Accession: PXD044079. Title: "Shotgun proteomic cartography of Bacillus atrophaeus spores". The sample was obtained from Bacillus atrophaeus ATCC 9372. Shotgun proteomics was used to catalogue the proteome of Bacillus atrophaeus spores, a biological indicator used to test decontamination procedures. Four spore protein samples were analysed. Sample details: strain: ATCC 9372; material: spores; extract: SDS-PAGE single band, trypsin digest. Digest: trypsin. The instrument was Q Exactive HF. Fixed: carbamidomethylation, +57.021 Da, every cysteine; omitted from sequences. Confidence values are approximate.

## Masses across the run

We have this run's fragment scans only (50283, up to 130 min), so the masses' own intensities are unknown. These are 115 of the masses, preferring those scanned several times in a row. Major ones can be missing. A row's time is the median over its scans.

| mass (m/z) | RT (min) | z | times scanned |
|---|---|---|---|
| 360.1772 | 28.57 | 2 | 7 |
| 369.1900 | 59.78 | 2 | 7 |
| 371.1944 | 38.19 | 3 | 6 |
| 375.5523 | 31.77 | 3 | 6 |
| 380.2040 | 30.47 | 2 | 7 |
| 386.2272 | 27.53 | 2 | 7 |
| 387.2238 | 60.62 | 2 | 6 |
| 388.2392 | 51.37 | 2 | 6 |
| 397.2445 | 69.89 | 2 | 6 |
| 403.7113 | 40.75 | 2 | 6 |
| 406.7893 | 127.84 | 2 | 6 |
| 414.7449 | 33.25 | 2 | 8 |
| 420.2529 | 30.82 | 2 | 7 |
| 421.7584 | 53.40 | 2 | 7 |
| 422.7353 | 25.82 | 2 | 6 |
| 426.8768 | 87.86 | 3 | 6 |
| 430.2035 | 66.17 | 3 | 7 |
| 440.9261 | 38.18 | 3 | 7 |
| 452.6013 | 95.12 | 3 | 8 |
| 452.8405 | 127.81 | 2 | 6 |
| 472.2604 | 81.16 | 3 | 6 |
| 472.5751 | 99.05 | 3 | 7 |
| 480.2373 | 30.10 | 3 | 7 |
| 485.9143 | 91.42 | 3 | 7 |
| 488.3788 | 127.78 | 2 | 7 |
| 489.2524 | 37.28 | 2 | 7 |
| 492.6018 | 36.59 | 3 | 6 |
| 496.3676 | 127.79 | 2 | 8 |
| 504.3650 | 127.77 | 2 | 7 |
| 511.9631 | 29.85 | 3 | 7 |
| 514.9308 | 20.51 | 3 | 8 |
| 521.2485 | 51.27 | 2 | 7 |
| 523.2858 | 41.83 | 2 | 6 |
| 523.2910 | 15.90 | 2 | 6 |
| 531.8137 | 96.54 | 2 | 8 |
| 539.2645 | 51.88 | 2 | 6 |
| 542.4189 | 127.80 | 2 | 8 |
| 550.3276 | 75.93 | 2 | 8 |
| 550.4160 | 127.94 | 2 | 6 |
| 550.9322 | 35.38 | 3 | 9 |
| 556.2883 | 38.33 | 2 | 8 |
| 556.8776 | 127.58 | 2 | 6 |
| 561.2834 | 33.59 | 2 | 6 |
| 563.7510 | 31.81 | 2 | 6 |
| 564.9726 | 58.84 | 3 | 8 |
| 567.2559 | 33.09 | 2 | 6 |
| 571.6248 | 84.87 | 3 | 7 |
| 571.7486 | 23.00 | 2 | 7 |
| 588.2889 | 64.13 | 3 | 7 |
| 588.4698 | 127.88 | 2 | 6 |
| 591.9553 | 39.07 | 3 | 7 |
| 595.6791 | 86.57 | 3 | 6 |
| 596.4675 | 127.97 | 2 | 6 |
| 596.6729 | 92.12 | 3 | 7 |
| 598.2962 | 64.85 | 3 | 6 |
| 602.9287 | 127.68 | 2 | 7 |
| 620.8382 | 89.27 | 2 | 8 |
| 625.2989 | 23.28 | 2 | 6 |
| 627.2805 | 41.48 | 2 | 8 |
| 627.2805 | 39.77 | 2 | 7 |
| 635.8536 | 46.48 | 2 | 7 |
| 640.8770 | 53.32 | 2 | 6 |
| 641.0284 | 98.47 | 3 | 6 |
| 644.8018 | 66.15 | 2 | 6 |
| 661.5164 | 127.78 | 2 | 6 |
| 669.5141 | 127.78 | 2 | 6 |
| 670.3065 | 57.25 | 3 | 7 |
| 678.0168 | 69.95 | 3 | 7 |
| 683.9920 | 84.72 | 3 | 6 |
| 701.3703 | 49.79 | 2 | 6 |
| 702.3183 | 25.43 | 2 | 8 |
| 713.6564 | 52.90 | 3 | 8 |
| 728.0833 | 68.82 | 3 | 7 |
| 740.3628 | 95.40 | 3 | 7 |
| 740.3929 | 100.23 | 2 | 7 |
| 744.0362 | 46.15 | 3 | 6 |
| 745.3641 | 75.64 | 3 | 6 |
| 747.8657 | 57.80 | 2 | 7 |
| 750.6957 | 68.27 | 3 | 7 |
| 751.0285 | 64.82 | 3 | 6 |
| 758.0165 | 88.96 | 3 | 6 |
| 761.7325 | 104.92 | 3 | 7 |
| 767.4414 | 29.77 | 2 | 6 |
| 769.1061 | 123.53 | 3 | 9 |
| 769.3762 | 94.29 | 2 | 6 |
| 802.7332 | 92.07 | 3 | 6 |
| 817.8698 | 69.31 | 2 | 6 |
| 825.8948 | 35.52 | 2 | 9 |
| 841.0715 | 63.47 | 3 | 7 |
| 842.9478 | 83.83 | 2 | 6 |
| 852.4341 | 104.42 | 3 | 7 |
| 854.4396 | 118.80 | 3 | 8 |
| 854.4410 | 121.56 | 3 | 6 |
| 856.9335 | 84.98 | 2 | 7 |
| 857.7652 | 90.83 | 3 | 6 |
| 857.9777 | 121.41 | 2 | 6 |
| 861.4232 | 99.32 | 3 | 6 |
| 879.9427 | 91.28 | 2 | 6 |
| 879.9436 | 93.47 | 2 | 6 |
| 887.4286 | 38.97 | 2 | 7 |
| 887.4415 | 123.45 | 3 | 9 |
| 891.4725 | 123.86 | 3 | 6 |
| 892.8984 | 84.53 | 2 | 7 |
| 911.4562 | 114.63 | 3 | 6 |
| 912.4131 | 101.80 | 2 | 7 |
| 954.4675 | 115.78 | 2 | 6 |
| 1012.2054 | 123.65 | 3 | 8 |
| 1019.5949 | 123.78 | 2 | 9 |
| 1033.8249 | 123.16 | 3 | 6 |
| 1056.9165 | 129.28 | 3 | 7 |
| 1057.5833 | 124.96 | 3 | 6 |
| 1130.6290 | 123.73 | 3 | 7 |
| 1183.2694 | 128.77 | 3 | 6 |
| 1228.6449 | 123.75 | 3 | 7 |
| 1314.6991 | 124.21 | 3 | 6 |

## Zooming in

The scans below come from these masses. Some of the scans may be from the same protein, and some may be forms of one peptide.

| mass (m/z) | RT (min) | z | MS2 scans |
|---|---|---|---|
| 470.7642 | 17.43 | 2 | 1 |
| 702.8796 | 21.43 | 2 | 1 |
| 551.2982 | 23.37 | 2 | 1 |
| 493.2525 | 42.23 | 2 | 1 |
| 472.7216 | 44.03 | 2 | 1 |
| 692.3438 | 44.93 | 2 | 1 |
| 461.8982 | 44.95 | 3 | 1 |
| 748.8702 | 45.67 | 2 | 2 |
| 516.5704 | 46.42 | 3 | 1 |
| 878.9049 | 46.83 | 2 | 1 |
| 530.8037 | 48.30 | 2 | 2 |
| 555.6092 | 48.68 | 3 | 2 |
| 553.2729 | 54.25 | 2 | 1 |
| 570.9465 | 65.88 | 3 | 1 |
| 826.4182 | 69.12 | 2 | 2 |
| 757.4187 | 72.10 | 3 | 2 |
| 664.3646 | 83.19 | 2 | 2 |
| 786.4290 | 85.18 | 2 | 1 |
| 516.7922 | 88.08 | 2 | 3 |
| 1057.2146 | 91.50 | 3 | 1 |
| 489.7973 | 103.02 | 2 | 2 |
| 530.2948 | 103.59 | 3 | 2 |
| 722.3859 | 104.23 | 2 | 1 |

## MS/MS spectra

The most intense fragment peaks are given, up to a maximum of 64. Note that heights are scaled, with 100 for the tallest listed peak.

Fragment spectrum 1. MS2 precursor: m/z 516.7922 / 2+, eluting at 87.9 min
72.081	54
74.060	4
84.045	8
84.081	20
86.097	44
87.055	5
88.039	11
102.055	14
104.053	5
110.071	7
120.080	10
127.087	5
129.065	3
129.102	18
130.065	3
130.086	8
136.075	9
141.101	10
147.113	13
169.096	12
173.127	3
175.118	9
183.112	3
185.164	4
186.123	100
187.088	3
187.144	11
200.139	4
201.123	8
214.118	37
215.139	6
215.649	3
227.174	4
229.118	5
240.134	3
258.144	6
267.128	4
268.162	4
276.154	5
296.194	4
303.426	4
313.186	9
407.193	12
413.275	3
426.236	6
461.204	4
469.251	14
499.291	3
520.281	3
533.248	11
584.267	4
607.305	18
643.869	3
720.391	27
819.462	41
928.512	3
Candidate: NVVLSLMEK
Confidence: almost certain, 99%
Could also be: nothing close
Peak labels:
72.081  imm(V)
84.045  imm(E-H2O)
84.081  imm(K-NH3)
86.097  imm(L/I)
87.055  a1
102.055  imm(E)
104.053  imm(M)
129.102  y1-H2O
130.086  y1-NH3
147.113  y1
173.127  LS-CO internal
183.112  LS-H2O internal
186.123  a2
201.123  LS internal
214.118  b2
258.144  y2-H2O
276.154  y2
313.186  b3
407.193  y3
413.275  VLSL internal
461.204  SLME internal
520.281  y4
607.305  y5
720.391  y6
819.462  y7

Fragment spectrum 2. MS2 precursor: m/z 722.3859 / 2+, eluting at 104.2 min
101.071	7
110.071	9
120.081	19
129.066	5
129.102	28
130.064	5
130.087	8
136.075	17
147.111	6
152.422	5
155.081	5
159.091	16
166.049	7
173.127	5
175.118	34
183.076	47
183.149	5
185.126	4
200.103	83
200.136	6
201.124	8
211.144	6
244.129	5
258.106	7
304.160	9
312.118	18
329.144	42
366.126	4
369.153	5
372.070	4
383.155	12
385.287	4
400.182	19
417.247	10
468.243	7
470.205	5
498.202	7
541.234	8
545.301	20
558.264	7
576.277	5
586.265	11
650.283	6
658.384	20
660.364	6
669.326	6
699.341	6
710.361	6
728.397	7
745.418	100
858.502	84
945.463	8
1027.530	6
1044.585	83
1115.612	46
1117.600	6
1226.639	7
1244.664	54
Candidate: AQEAWLSIQLER
Confidence: almost certain, 99%
Could also be: nothing close
Peak labels:
101.071  imm(Q)
159.091  imm(W)
173.127  LS-CO internal
175.118  y1
183.076  b2-NH3
200.103  b2
201.124  LS internal
258.106  QE internal
304.160  y2
312.118  b3-NH3
329.144  b3
383.155  b4-NH3
400.182  b4
417.247  y3
545.301  y4
558.264  a5
586.265  b5
658.384  y5
699.341  b6
728.397  y6-NH3
745.418  y6
858.502  y7
1027.530  b9
1044.585  y8
1115.612  y9
1226.639  y10-H2O
1244.664  y10

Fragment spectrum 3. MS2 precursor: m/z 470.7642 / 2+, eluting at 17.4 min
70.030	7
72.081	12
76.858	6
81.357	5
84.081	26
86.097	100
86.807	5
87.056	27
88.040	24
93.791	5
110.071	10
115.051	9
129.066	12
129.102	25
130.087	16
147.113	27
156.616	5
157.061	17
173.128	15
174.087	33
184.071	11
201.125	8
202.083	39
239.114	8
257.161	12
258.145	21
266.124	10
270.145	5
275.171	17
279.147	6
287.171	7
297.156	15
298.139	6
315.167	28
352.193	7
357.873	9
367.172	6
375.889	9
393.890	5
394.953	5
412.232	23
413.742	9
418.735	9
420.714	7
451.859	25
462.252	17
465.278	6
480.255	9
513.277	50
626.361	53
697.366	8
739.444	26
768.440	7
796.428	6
Candidate: NSLLTHQK
Confidence: almost certain, 99%
Could also be: nothing close
Peak labels:
84.081  imm(K-NH3)
86.097  imm(L/I)
87.056  a1
110.071  imm(H)
129.102  y1-H2O
130.087  y1-NH3
147.113  y1
173.128  SL-CO internal
174.087  a2
184.071  b2-H2O
201.125  SL internal
202.083  b2
239.114  TH internal
257.161  y2-H2O
258.145  y2-NH3
266.124  HQ internal
275.171  y2
287.171  a3
297.156  b3-H2O
298.139  b3-NH3
315.167  b3
367.172  THQ internal
412.232  y3
413.742  y7^2+
462.252  p-NH3^2+
465.278  LLTH internal
480.255  LTHQ internal
513.277  y4
626.361  y5
739.444  y6

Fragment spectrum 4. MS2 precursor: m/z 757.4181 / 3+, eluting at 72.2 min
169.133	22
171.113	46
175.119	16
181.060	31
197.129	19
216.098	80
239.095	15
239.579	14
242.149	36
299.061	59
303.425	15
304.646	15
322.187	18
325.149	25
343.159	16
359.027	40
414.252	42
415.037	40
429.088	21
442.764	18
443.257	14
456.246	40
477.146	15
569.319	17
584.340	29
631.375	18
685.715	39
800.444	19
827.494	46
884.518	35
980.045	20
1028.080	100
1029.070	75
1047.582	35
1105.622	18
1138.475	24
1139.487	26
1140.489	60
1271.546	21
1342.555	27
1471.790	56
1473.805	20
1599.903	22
Candidate: SQPGSTIKPVLDYGPVIENKK
Confidence: highly likely, 90%
Could also be: nothing close
Peak labels:
216.098  b2
343.159  PGST internal
414.252  y7^2+
442.764  y8^2+
456.246  VIEN internal
584.340  PGSTIK internal
631.375  y5
685.715  y19^3+
800.444  y14^2+
827.494  y7
884.518  y8
1028.080  y19^2+
1047.582  y9
1599.903  y14

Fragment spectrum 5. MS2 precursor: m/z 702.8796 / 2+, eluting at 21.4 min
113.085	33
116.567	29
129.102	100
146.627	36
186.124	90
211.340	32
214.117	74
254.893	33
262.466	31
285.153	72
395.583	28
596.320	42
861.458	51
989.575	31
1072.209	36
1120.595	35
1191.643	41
Candidate: NVAMKDEGVVSKK
Confidence: highly likely, 90%
Could also be: nothing close
Peak labels:
129.102  y1-H2O
186.124  a2
214.117  b2
285.153  b3
596.320  y11^2+
861.458  y8
1120.595  y10

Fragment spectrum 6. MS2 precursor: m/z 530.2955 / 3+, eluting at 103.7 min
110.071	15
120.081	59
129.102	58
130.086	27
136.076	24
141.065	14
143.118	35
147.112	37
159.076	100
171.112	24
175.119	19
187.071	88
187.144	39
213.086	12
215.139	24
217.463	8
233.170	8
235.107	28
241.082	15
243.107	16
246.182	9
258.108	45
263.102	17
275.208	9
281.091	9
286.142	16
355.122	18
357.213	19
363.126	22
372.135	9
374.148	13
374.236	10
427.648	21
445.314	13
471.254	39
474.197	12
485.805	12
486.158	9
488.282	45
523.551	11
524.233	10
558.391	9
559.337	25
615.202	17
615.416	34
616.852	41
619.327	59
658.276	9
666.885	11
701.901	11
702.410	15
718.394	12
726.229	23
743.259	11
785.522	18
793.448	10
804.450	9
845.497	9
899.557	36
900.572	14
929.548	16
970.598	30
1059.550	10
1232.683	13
Candidate: DAAVDFANGLGLGLKK
Confidence: almost certain, 99%
Could also be: nothing close
Peak labels:
120.081  imm(F)
129.102  y1-H2O
130.086  y1-NH3
143.118  AV-CO internal
147.112  y1
159.076  a2
171.112  AV internal
187.071  b2
235.107  DF-CO internal
243.107  ANG internal
258.108  b3
263.102  DF internal
275.208  y2
445.314  y4
485.805  y10^2+
558.391  y5
559.337  y11^2+
615.416  y6
616.852  y12^2+
701.901  y14^2+
785.522  y8
899.557  y9
970.598  y10
1232.683  y12

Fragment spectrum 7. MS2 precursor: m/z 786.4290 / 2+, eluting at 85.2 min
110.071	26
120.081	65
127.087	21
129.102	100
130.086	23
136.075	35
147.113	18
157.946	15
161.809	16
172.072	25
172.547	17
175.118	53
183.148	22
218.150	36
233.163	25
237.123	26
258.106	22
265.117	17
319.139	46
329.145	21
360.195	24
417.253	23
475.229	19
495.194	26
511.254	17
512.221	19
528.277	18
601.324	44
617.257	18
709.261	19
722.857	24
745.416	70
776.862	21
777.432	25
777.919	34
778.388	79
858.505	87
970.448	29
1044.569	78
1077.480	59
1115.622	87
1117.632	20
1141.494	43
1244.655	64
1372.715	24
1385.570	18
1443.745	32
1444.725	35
Compared with scan 2, the neutral mass is about 128.09 Da heavier. The peaks in common include scan 2's y1, y3, y6, y7, y8, y9 and y10. Shifted by that mass: scan 2's b4 to 528.277 (b5 here).
Candidate: KAQEAWLSIQLER
Confidence: almost certain, 99%
Could also be: nothing close
Peak labels:
175.118  y1
329.145  AQE internal
417.253  y3
511.254  b5-NH3
528.277  b5
745.416  y6
777.432  p-H2O^2+
777.919  p-NH3^2+
858.505  y7
1044.569  y8
1115.622  y9
1244.655  y10
1372.715  y11
1443.745  y12

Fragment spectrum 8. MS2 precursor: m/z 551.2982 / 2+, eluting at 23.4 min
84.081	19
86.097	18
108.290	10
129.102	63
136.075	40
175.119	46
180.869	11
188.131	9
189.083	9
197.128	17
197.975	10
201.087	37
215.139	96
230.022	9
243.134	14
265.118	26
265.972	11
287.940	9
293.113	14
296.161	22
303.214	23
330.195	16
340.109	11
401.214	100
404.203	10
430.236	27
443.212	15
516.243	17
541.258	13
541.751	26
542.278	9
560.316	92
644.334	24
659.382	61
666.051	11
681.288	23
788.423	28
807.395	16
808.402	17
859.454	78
Candidate: EIAEVGAEKR
Confidence: almost certain, 99%
Could also be: nothing close
Peak labels:
84.081  imm(K-NH3)
86.097  imm(L/I)
175.119  y1
201.087  AE internal
215.139  a2
243.134  b2
296.161  b3-H2O
303.214  y2
330.195  y6^2+
430.236  y8^2+
443.212  b4
542.278  b5
560.316  y5
659.382  y6
788.423  y7
859.454  y8
Probable second peptide in the scan: EYYKDPER/2 at m/z 550.26, with b2 293.113, y3 401.214, y4 516.243, y5 644.334, y6 807.395

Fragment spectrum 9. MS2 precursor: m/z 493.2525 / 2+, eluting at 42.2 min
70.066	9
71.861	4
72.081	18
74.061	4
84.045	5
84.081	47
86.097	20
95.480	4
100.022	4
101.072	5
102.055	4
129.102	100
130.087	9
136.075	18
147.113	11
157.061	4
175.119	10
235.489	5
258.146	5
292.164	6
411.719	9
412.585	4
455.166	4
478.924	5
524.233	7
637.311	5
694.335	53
Candidate: YKGLMSMR
Confidence: almost certain, 99%
Could also be: nothing close
Peak labels:
84.081  imm(K-NH3)
86.097  imm(L/I)
136.075  imm(Y)
175.119  y1
292.164  b2
411.719  y7^2+
524.233  y4
637.311  y5
694.335  y6

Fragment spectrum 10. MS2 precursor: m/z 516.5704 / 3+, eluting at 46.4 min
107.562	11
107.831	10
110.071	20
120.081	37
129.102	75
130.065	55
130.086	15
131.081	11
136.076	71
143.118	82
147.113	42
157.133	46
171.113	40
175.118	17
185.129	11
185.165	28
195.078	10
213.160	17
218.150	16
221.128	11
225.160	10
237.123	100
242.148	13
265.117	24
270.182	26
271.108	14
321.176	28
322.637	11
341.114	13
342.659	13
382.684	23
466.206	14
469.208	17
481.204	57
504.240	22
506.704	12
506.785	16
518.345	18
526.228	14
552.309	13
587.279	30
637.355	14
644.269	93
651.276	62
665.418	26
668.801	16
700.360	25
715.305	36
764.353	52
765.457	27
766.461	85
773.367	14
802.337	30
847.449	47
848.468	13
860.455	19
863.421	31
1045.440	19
Candidate: NPYKGWSAYCSSK
Confidence: almost certain, 99%
Could also be: nothing close
Peak labels:
129.102  y1-H2O
130.086  y1-NH3
136.076  imm(Y)
147.113  y1
195.078  b2-NH3
321.176  y3
322.637  y5^2+
481.204  y4
644.269  y5
668.801  y11^2+
715.305  y6
802.337  y7
1045.440  y9

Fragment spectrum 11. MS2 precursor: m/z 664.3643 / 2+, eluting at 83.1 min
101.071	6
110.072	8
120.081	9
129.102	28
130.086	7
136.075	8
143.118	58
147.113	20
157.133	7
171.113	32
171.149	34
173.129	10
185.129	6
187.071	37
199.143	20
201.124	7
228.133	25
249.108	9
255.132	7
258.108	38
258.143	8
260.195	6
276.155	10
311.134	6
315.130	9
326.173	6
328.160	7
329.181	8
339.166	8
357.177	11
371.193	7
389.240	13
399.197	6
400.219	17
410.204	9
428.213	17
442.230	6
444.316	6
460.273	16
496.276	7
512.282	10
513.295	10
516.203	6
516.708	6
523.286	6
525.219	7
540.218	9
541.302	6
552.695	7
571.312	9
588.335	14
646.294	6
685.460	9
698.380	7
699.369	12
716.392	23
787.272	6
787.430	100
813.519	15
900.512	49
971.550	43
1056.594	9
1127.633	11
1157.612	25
Candidate: GLGEAIAQQALEK
Confidence: almost certain, 99%
Could also be: nothing close
Peak labels:
101.071  imm(Q)
129.102  y1-H2O
130.086  y1-NH3
143.118  a2
147.113  y1
157.133  AI-CO internal
171.113  b2
185.129  AI internal
187.071  GE internal
228.133  b3
258.108  GEA internal
258.143  y2-H2O
276.155  y2
328.160  AQQ internal
329.181  a4
339.166  b4-H2O
357.177  b4
371.193  LGEA internal
389.240  y3
399.197  AQQA internal
400.219  a5
410.204  b5-H2O
428.213  b5
442.230  QALE internal
460.273  y4
523.286  b6-H2O
541.302  b6
571.312  y5-NH3
588.335  y5
698.380  y6-H2O
699.369  y6-NH3
716.392  y6
787.430  y7
900.512  y8
971.550  y9
1157.612  y11

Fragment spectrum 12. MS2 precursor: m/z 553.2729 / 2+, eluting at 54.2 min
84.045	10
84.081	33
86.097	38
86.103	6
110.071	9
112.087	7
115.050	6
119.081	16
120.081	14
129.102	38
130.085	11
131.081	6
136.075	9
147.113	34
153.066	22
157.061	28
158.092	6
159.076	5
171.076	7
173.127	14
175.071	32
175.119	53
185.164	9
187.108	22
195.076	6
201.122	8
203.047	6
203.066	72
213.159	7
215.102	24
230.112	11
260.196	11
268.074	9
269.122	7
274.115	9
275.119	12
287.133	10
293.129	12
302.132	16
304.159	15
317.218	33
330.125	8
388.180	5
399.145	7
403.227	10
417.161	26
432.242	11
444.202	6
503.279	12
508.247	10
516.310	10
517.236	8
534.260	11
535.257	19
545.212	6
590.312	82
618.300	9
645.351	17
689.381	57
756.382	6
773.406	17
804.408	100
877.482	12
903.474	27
Candidate: SDVDVSADGLK
Confidence: almost certain, 99%
Could also be: nothing close
Peak labels:
84.081  imm(K-NH3)
86.097  imm(L/I)
129.102  y1-H2O
130.085  y1-NH3
131.081  SA-CO internal
147.113  y1
159.076  SA internal
175.071  a2
187.108  VS internal
203.066  b2
215.102  DV internal
260.196  y2
302.132  b3
317.218  y3
399.145  b4-H2O
417.161  b4
432.242  y4
503.279  y5
590.312  y6
689.381  y7
804.408  y8
903.474  y9

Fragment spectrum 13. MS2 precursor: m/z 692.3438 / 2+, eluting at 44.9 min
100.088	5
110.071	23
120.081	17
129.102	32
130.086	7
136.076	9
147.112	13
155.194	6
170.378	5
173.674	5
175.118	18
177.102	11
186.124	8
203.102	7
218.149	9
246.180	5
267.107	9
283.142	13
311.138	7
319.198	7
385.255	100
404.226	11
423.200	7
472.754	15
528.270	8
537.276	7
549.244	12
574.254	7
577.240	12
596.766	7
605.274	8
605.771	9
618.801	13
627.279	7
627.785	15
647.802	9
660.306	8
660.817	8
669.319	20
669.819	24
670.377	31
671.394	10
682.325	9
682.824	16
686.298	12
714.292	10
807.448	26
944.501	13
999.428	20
Candidate: FYEHHGLDPIR
Confidence: almost certain, 99%
Could also be: nothing close
Peak labels:
110.071  imm(H)
120.081  imm(F)
136.076  imm(Y)
175.118  y1
267.107  EH internal
283.142  a2
311.138  b2
385.255  y3
404.226  y7^2+
423.200  HGLD internal
472.754  y8^2+
528.270  y9-H2O^2+
537.276  y9^2+
549.244  a4
577.240  b4
618.801  y10^2+
670.377  y6
686.298  a5
714.292  b5
807.448  y7
944.501  y8
999.428  b8

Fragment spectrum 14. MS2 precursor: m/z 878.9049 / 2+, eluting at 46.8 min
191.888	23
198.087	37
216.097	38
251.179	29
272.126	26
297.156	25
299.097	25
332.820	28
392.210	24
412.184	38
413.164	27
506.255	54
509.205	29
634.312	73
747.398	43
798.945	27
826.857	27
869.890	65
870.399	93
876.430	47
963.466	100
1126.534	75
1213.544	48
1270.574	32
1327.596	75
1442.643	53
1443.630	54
Candidate: QSVDGGSYSEIQNSSAK
Confidence: almost certain, 99%
Could also be: nothing close
Peak labels:
198.087  b2-H2O
216.097  b2
297.156  b3-H2O
392.210  y4
412.184  b4-H2O
413.164  b4-NH3
506.255  y5
634.312  y6
747.398  y7
869.890  p-H2O^2+
870.399  p-NH3^2+
876.430  y8
963.466  y9
1126.534  y10
1213.544  y11
1270.574  y12
1327.596  y13
1442.643  y14

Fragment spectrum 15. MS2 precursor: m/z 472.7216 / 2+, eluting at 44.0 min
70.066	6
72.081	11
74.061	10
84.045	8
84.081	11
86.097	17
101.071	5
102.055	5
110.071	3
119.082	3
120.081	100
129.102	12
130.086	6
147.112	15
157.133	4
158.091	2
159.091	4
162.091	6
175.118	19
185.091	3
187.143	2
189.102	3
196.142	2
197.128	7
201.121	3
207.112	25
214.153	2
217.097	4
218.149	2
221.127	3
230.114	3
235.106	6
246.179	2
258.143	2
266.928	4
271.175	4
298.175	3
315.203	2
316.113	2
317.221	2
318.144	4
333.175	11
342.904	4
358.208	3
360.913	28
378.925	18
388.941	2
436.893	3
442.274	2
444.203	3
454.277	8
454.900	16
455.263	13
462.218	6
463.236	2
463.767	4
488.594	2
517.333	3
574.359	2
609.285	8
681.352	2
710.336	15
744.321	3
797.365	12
Candidate: FSTFEGEK
Confidence: almost certain, 99%
Could also be: nothing close
Peak labels:
74.061  imm(T)
84.045  imm(E-H2O)
84.081  imm(K-NH3)
102.055  imm(E)
120.081  imm(F)
129.102  y1-H2O
130.086  y1-NH3
147.112  y1
207.112  a2
217.097  b2-H2O
235.106  b2
258.143  y2-H2O
316.113  EGE internal
318.144  b3-H2O
333.175  y3
444.203  y4-H2O
462.218  y4
609.285  y5
710.336  y6
797.365  y7

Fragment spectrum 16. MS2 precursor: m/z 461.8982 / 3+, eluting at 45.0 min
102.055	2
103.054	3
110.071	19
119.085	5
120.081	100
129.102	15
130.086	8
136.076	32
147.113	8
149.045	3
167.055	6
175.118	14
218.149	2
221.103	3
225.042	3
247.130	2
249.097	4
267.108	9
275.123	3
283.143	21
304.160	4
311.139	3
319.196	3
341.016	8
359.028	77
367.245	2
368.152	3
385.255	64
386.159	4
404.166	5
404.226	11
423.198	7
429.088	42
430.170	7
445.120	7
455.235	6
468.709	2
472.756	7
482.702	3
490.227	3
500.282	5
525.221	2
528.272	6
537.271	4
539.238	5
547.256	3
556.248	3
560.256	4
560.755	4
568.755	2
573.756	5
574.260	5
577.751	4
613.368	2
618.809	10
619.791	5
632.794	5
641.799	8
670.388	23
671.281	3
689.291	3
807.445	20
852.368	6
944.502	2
Same neutral mass as scan 13, in a different charge state and at about the same time. Shared peaks include that scan's y3, y6, y7, y7^2+, y8, y8^2+, y9^2+ and y10^2+.
Candidate: FYEHHGLDPIR
Confidence: almost certain, 99%
Could also be: nothing close
Peak labels:
102.055  imm(E)
110.071  imm(H)
120.081  imm(F)
136.076  imm(Y)
175.118  y1
247.130  HH-CO internal
249.097  EH-H2O internal
267.108  EH internal
275.123  HH internal
283.143  a2
311.139  b2
367.245  y3-H2O
385.255  y3
386.159  EHH-H2O internal
404.166  EHH internal
404.226  y7^2+
423.198  HGLD internal
430.170  YEH internal
472.756  y8^2+
500.282  y4
528.272  y9-H2O^2+
537.271  y9^2+
613.368  y5
618.809  y10^2+
670.388  y6
807.445  y7
944.502  y8

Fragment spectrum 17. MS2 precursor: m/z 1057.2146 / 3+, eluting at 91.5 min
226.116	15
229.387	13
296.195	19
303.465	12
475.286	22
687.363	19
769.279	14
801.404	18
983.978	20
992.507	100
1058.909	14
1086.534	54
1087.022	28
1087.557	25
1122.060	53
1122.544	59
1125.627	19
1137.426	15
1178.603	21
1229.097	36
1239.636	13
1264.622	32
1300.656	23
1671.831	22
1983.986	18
Candidate: LTVEQAATLAGMPQSPTAYNPVKNPDKAEK
Confidence: highly likely, 90%
Could also be: nothing close
Peak labels:
226.116  PQ internal
296.195  b3-H2O
475.286  y4
687.363  y6
801.404  y7
983.978  y18-NH3^2+
992.507  y18^2+
1086.534  y20^2+
1122.060  y21^2+
1125.627  y10
1178.603  y22^2+
1264.622  y24^2+
1983.986  y18

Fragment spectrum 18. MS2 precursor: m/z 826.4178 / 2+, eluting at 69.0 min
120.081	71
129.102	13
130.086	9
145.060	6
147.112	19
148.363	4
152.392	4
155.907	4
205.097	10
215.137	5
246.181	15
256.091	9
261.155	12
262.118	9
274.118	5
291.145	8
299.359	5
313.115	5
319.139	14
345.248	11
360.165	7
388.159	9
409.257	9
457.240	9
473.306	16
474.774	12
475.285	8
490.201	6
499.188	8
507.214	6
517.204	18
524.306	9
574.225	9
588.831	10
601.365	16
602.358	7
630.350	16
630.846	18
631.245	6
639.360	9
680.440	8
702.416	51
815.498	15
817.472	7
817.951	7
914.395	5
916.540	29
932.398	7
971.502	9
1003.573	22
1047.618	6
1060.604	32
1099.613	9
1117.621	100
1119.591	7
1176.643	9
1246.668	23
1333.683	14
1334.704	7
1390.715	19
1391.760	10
Candidate: GGFGSEGGSTITQQVVK
Confidence: almost certain, 99%
Could also be: nothing close
Peak labels:
120.081  imm(F)
129.102  y1-H2O
130.086  y1-NH3
145.060  GS internal
147.112  y1
205.097  GF internal
215.137  TI internal
246.181  y2
262.118  b3
291.145  a4
319.139  b4
345.248  y3
388.159  b5-H2O
457.240  TQQV internal
473.306  y4
517.204  b6-H2O
574.225  b7-H2O
601.365  y5
631.245  b8-H2O
702.416  y6
815.498  y7
916.540  y8
932.398  b11-H2O
1003.573  y9
1060.604  y10
1099.613  y11-H2O
1117.621  y11
1246.668  y12
1333.683  y13
1390.715  y14

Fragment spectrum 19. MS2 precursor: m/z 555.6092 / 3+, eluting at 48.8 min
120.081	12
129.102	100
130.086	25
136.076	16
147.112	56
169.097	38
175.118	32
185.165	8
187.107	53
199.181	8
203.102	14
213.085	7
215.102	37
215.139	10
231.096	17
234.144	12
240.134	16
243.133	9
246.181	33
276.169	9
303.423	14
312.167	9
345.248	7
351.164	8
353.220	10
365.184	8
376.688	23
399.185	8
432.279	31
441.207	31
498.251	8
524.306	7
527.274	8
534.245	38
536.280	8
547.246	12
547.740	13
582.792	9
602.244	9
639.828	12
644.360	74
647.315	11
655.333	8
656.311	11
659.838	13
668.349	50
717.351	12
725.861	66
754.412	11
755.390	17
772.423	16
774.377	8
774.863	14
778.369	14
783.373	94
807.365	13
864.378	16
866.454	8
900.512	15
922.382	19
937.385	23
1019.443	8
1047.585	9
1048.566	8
Candidate: VDDGSGSFKQPDSVVK
Confidence: almost certain, 99%
Could also be: nothing close
Peak labels:
120.081  imm(F)
129.102  y1-H2O
130.086  y1-NH3
147.112  y1
187.107  a2
213.085  PD internal
215.102  b2
246.181  y2
276.169  FK internal
345.248  y3
399.185  PDSV internal
432.279  y4
498.251  PDSVV internal
644.360  y6
659.838  y13-NH3^2+
668.349  y13^2+
717.351  y14-NH3^2+
725.861  y14^2+
754.412  y7-H2O
755.390  y7-NH3
772.423  y7
774.377  y15-H2O^2+
774.863  y15-NH3^2+
783.373  y15^2+
900.512  y8
1047.585  y9

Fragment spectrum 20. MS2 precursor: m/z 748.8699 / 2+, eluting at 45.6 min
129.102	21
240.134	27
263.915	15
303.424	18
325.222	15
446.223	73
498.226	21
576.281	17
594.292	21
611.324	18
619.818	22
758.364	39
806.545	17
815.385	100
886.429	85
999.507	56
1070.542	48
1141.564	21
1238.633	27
Candidate: GSNPAALAGPNTPSDK
Confidence: almost certain, 99%
Could also be: nothing close
Peak labels:
129.102  y1-H2O
240.134  PAA internal
446.223  y4
498.226  b6
594.292  b7-NH3
619.818  y13^2+
758.364  y7
815.385  y8
886.429  y9
999.507  y10
1070.542  y11
1141.564  y12
1238.633  y13

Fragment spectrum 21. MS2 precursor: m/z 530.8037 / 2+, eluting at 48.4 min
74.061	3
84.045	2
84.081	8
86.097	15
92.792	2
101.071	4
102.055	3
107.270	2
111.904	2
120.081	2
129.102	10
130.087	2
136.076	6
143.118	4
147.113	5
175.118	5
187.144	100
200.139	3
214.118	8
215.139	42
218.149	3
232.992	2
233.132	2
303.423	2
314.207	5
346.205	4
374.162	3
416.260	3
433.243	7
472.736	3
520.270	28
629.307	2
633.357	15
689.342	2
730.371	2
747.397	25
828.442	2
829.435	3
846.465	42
Candidate: TIVNISSGAAK
Confidence: almost certain, 99%
Could also be: nothing close
Peak labels:
74.061  a1
84.081  imm(K-NH3)
86.097  imm(L/I)
129.102  y1-H2O
130.087  y1-NH3
147.113  y1
187.144  a2
200.139  y2-H2O
214.118  VN internal
215.139  b2
218.149  y2
314.207  b3
346.205  y4
433.243  y5
520.270  y6
633.357  y7
730.371  y8-NH3
747.397  y8
829.435  y9-NH3
846.465  y9

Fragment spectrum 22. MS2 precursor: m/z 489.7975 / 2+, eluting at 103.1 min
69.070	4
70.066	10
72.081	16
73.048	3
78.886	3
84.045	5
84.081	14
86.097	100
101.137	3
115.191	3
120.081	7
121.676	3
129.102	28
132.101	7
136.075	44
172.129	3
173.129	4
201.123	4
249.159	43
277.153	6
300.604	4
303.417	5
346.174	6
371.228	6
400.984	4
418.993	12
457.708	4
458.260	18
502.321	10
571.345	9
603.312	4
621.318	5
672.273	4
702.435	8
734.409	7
Candidate: IYSIKELL
Confidence: about even, 45%
Could also be: nothing close
Peak labels:
84.045  imm(E-H2O)
84.081  imm(K-NH3)
86.097  imm(L/I)
132.101  y1
136.075  imm(Y)
173.129  SI-CO internal
201.123  SI internal
249.159  a2
277.153  b2
346.174  b3-H2O
371.228  IKE internal
458.260  SIKE internal
502.321  y4
702.435  y6
734.409  b6

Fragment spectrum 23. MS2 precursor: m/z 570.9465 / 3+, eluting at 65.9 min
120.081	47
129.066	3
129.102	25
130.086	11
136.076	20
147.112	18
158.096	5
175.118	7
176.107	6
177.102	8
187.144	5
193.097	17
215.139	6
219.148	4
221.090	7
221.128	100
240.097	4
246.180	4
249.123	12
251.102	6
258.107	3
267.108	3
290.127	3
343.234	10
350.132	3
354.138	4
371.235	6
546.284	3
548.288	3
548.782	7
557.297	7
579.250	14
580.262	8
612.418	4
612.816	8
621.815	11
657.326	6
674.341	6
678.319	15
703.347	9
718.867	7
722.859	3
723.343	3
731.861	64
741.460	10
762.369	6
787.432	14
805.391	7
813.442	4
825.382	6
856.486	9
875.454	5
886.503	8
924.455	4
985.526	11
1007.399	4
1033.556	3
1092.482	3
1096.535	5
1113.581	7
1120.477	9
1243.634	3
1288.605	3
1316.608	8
Candidate: TFGYEQEDERLPVK
Confidence: highly likely, 90%
Could also be: nothing close
Peak labels:
120.081  imm(F)
129.102  y1-H2O
130.086  y1-NH3
136.076  imm(Y)
147.112  y1
193.097  GY-CO internal
221.090  GY internal
221.128  a2
240.097  EQ-H2O internal
246.180  y2
249.123  b2
258.107  EQ internal
343.234  y3
350.132  GYE internal
371.235  y6^2+
548.288  y9-H2O^2+
548.782  y9-NH3^2+
557.297  y9^2+
612.418  y5
612.816  y10-H2O^2+
621.815  y10^2+
703.347  y11^2+
722.859  y12-H2O^2+
723.343  y12-NH3^2+
731.861  y12^2+
741.460  y6
805.391  y13^2+
856.486  y7
985.526  y8
1113.581  y9

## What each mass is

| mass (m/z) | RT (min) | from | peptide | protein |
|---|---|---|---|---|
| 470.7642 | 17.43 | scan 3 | NSLLTHQK | Peptidoglycan glycosyltransferase (Penicillin-binding proteins 1A and 1B) (A0ABN3ZBA4) |
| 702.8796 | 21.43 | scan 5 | NVAMKDEGVVSKK | Peptidoglycan glycosyltransferase (Penicillin-binding proteins 1A and 1B) (A0ABN3ZBA4) |
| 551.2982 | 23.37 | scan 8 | EIAEVGAEKR | Peptidoglycan glycosyltransferase (Penicillin-binding proteins 1A and 1B) (A0ABN3ZBA4) |
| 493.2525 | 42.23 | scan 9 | YKGLMSMR | Peptidoglycan glycosyltransferase (Penicillin-binding proteins 1A and 1B) (A0ABN3ZBA4) |
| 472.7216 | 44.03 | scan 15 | FSTFEGEK | Short chain dehydrogenase (A0ABM5M0I0) |
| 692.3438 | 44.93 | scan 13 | FYEHHGLDPIR | Peptidoglycan glycosyltransferase (Penicillin-binding proteins 1A and 1B) (A0ABN3ZBA4) |
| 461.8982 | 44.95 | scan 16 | FYEHHGLDPIR | Peptidoglycan glycosyltransferase (Penicillin-binding proteins 1A and 1B) (A0ABN3ZBA4) |
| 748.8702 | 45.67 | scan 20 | GSNPAALAGPNTPSDK | Peptidoglycan glycosyltransferase (Penicillin-binding proteins 1A and 1B) (A0ABN3ZBA4) |
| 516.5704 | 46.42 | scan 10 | NPYKGWSAYCSSK | Short chain dehydrogenase (A0ABM5M0I0) |
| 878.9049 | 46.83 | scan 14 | QSVDGGSYSEIQNSSAK | Peptidoglycan glycosyltransferase (Penicillin-binding proteins 1A and 1B) (A0ABN3ZBA4) |
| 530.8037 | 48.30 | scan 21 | TIVNISSGAAK | Short chain dehydrogenase (A0ABM5M0I0) |
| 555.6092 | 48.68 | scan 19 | VDDGSGSFKQPDSVVK | Peptidoglycan glycosyltransferase (Penicillin-binding proteins 1A and 1B) (A0ABN3ZBA4) |
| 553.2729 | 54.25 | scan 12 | SDVDVSADGLK | Peptidoglycan glycosyltransferase (Penicillin-binding proteins 1A and 1B) (A0ABN3ZBA4) |
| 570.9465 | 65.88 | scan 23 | TFGYEQEDERLPVK | Short chain dehydrogenase (A0ABM5M0I0) |
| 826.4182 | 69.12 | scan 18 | GGFGSEGGSTITQQVVK | Peptidoglycan glycosyltransferase (Penicillin-binding proteins 1A and 1B) (A0ABN3ZBA4) |
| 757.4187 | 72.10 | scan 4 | SQPGSTIKPVLDYGPVIENKK | Peptidoglycan glycosyltransferase (Penicillin-binding proteins 1A and 1B) (A0ABN3ZBA4) |
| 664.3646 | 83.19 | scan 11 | GLGEAIAQQALEK | Short chain dehydrogenase (A0ABM5M0I0) |
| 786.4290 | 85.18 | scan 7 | KAQEAWLSIQLER | Peptidoglycan glycosyltransferase (Penicillin-binding proteins 1A and 1B) (A0ABN3ZBA4) |
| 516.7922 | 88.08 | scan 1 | NVVLSLMEK | Peptidoglycan glycosyltransferase (Penicillin-binding proteins 1A and 1B) (A0ABN3ZBA4) |
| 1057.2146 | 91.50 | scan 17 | LTVEQAATLAGMPQSPTAYNPVKNPDKAEK | Peptidoglycan glycosyltransferase (Penicillin-binding proteins 1A and 1B) (A0ABN3ZBA4) |
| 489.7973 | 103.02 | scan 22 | IYSIKELL (only a guess) | Short chain dehydrogenase (A0ABM5M0I0), if the peptide is right |
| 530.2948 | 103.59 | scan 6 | DAAVDFANGLGLGLKK | Peptidoglycan glycosyltransferase (Penicillin-binding proteins 1A and 1B) (A0ABN3ZBA4) |
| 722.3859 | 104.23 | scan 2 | AQEAWLSIQLER | Peptidoglycan glycosyltransferase (Penicillin-binding proteins 1A and 1B) (A0ABN3ZBA4) |

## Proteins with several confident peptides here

- Scans 1, 2, 3, 4, 5, 6, 7, 8, 9, 12, 13, 14, 16, 17, 18, 19 and 20: 16 peptides of Peptidoglycan glycosyltransferase (Penicillin-binding proteins 1A and 1B) (BATR1942_09020, A0ABN3ZBA4). These scans cover residues 90-99, 123-133, 144-168, 173-185, 225-254, 257-265, 279-291, 316-326, 390-410, 437-444, 465-480, 649-664, 670-685 and 742-758 of its 917 residues.
- Scans 10, 11, 15, 21 and 23: 5 peptides of Short chain dehydrogenase (BATR1942_13765, A0ABM5M0I0). These scans cover residues 12-24, 120-151 and 160-173 of its 243 residues. Scan 22 may belong here too.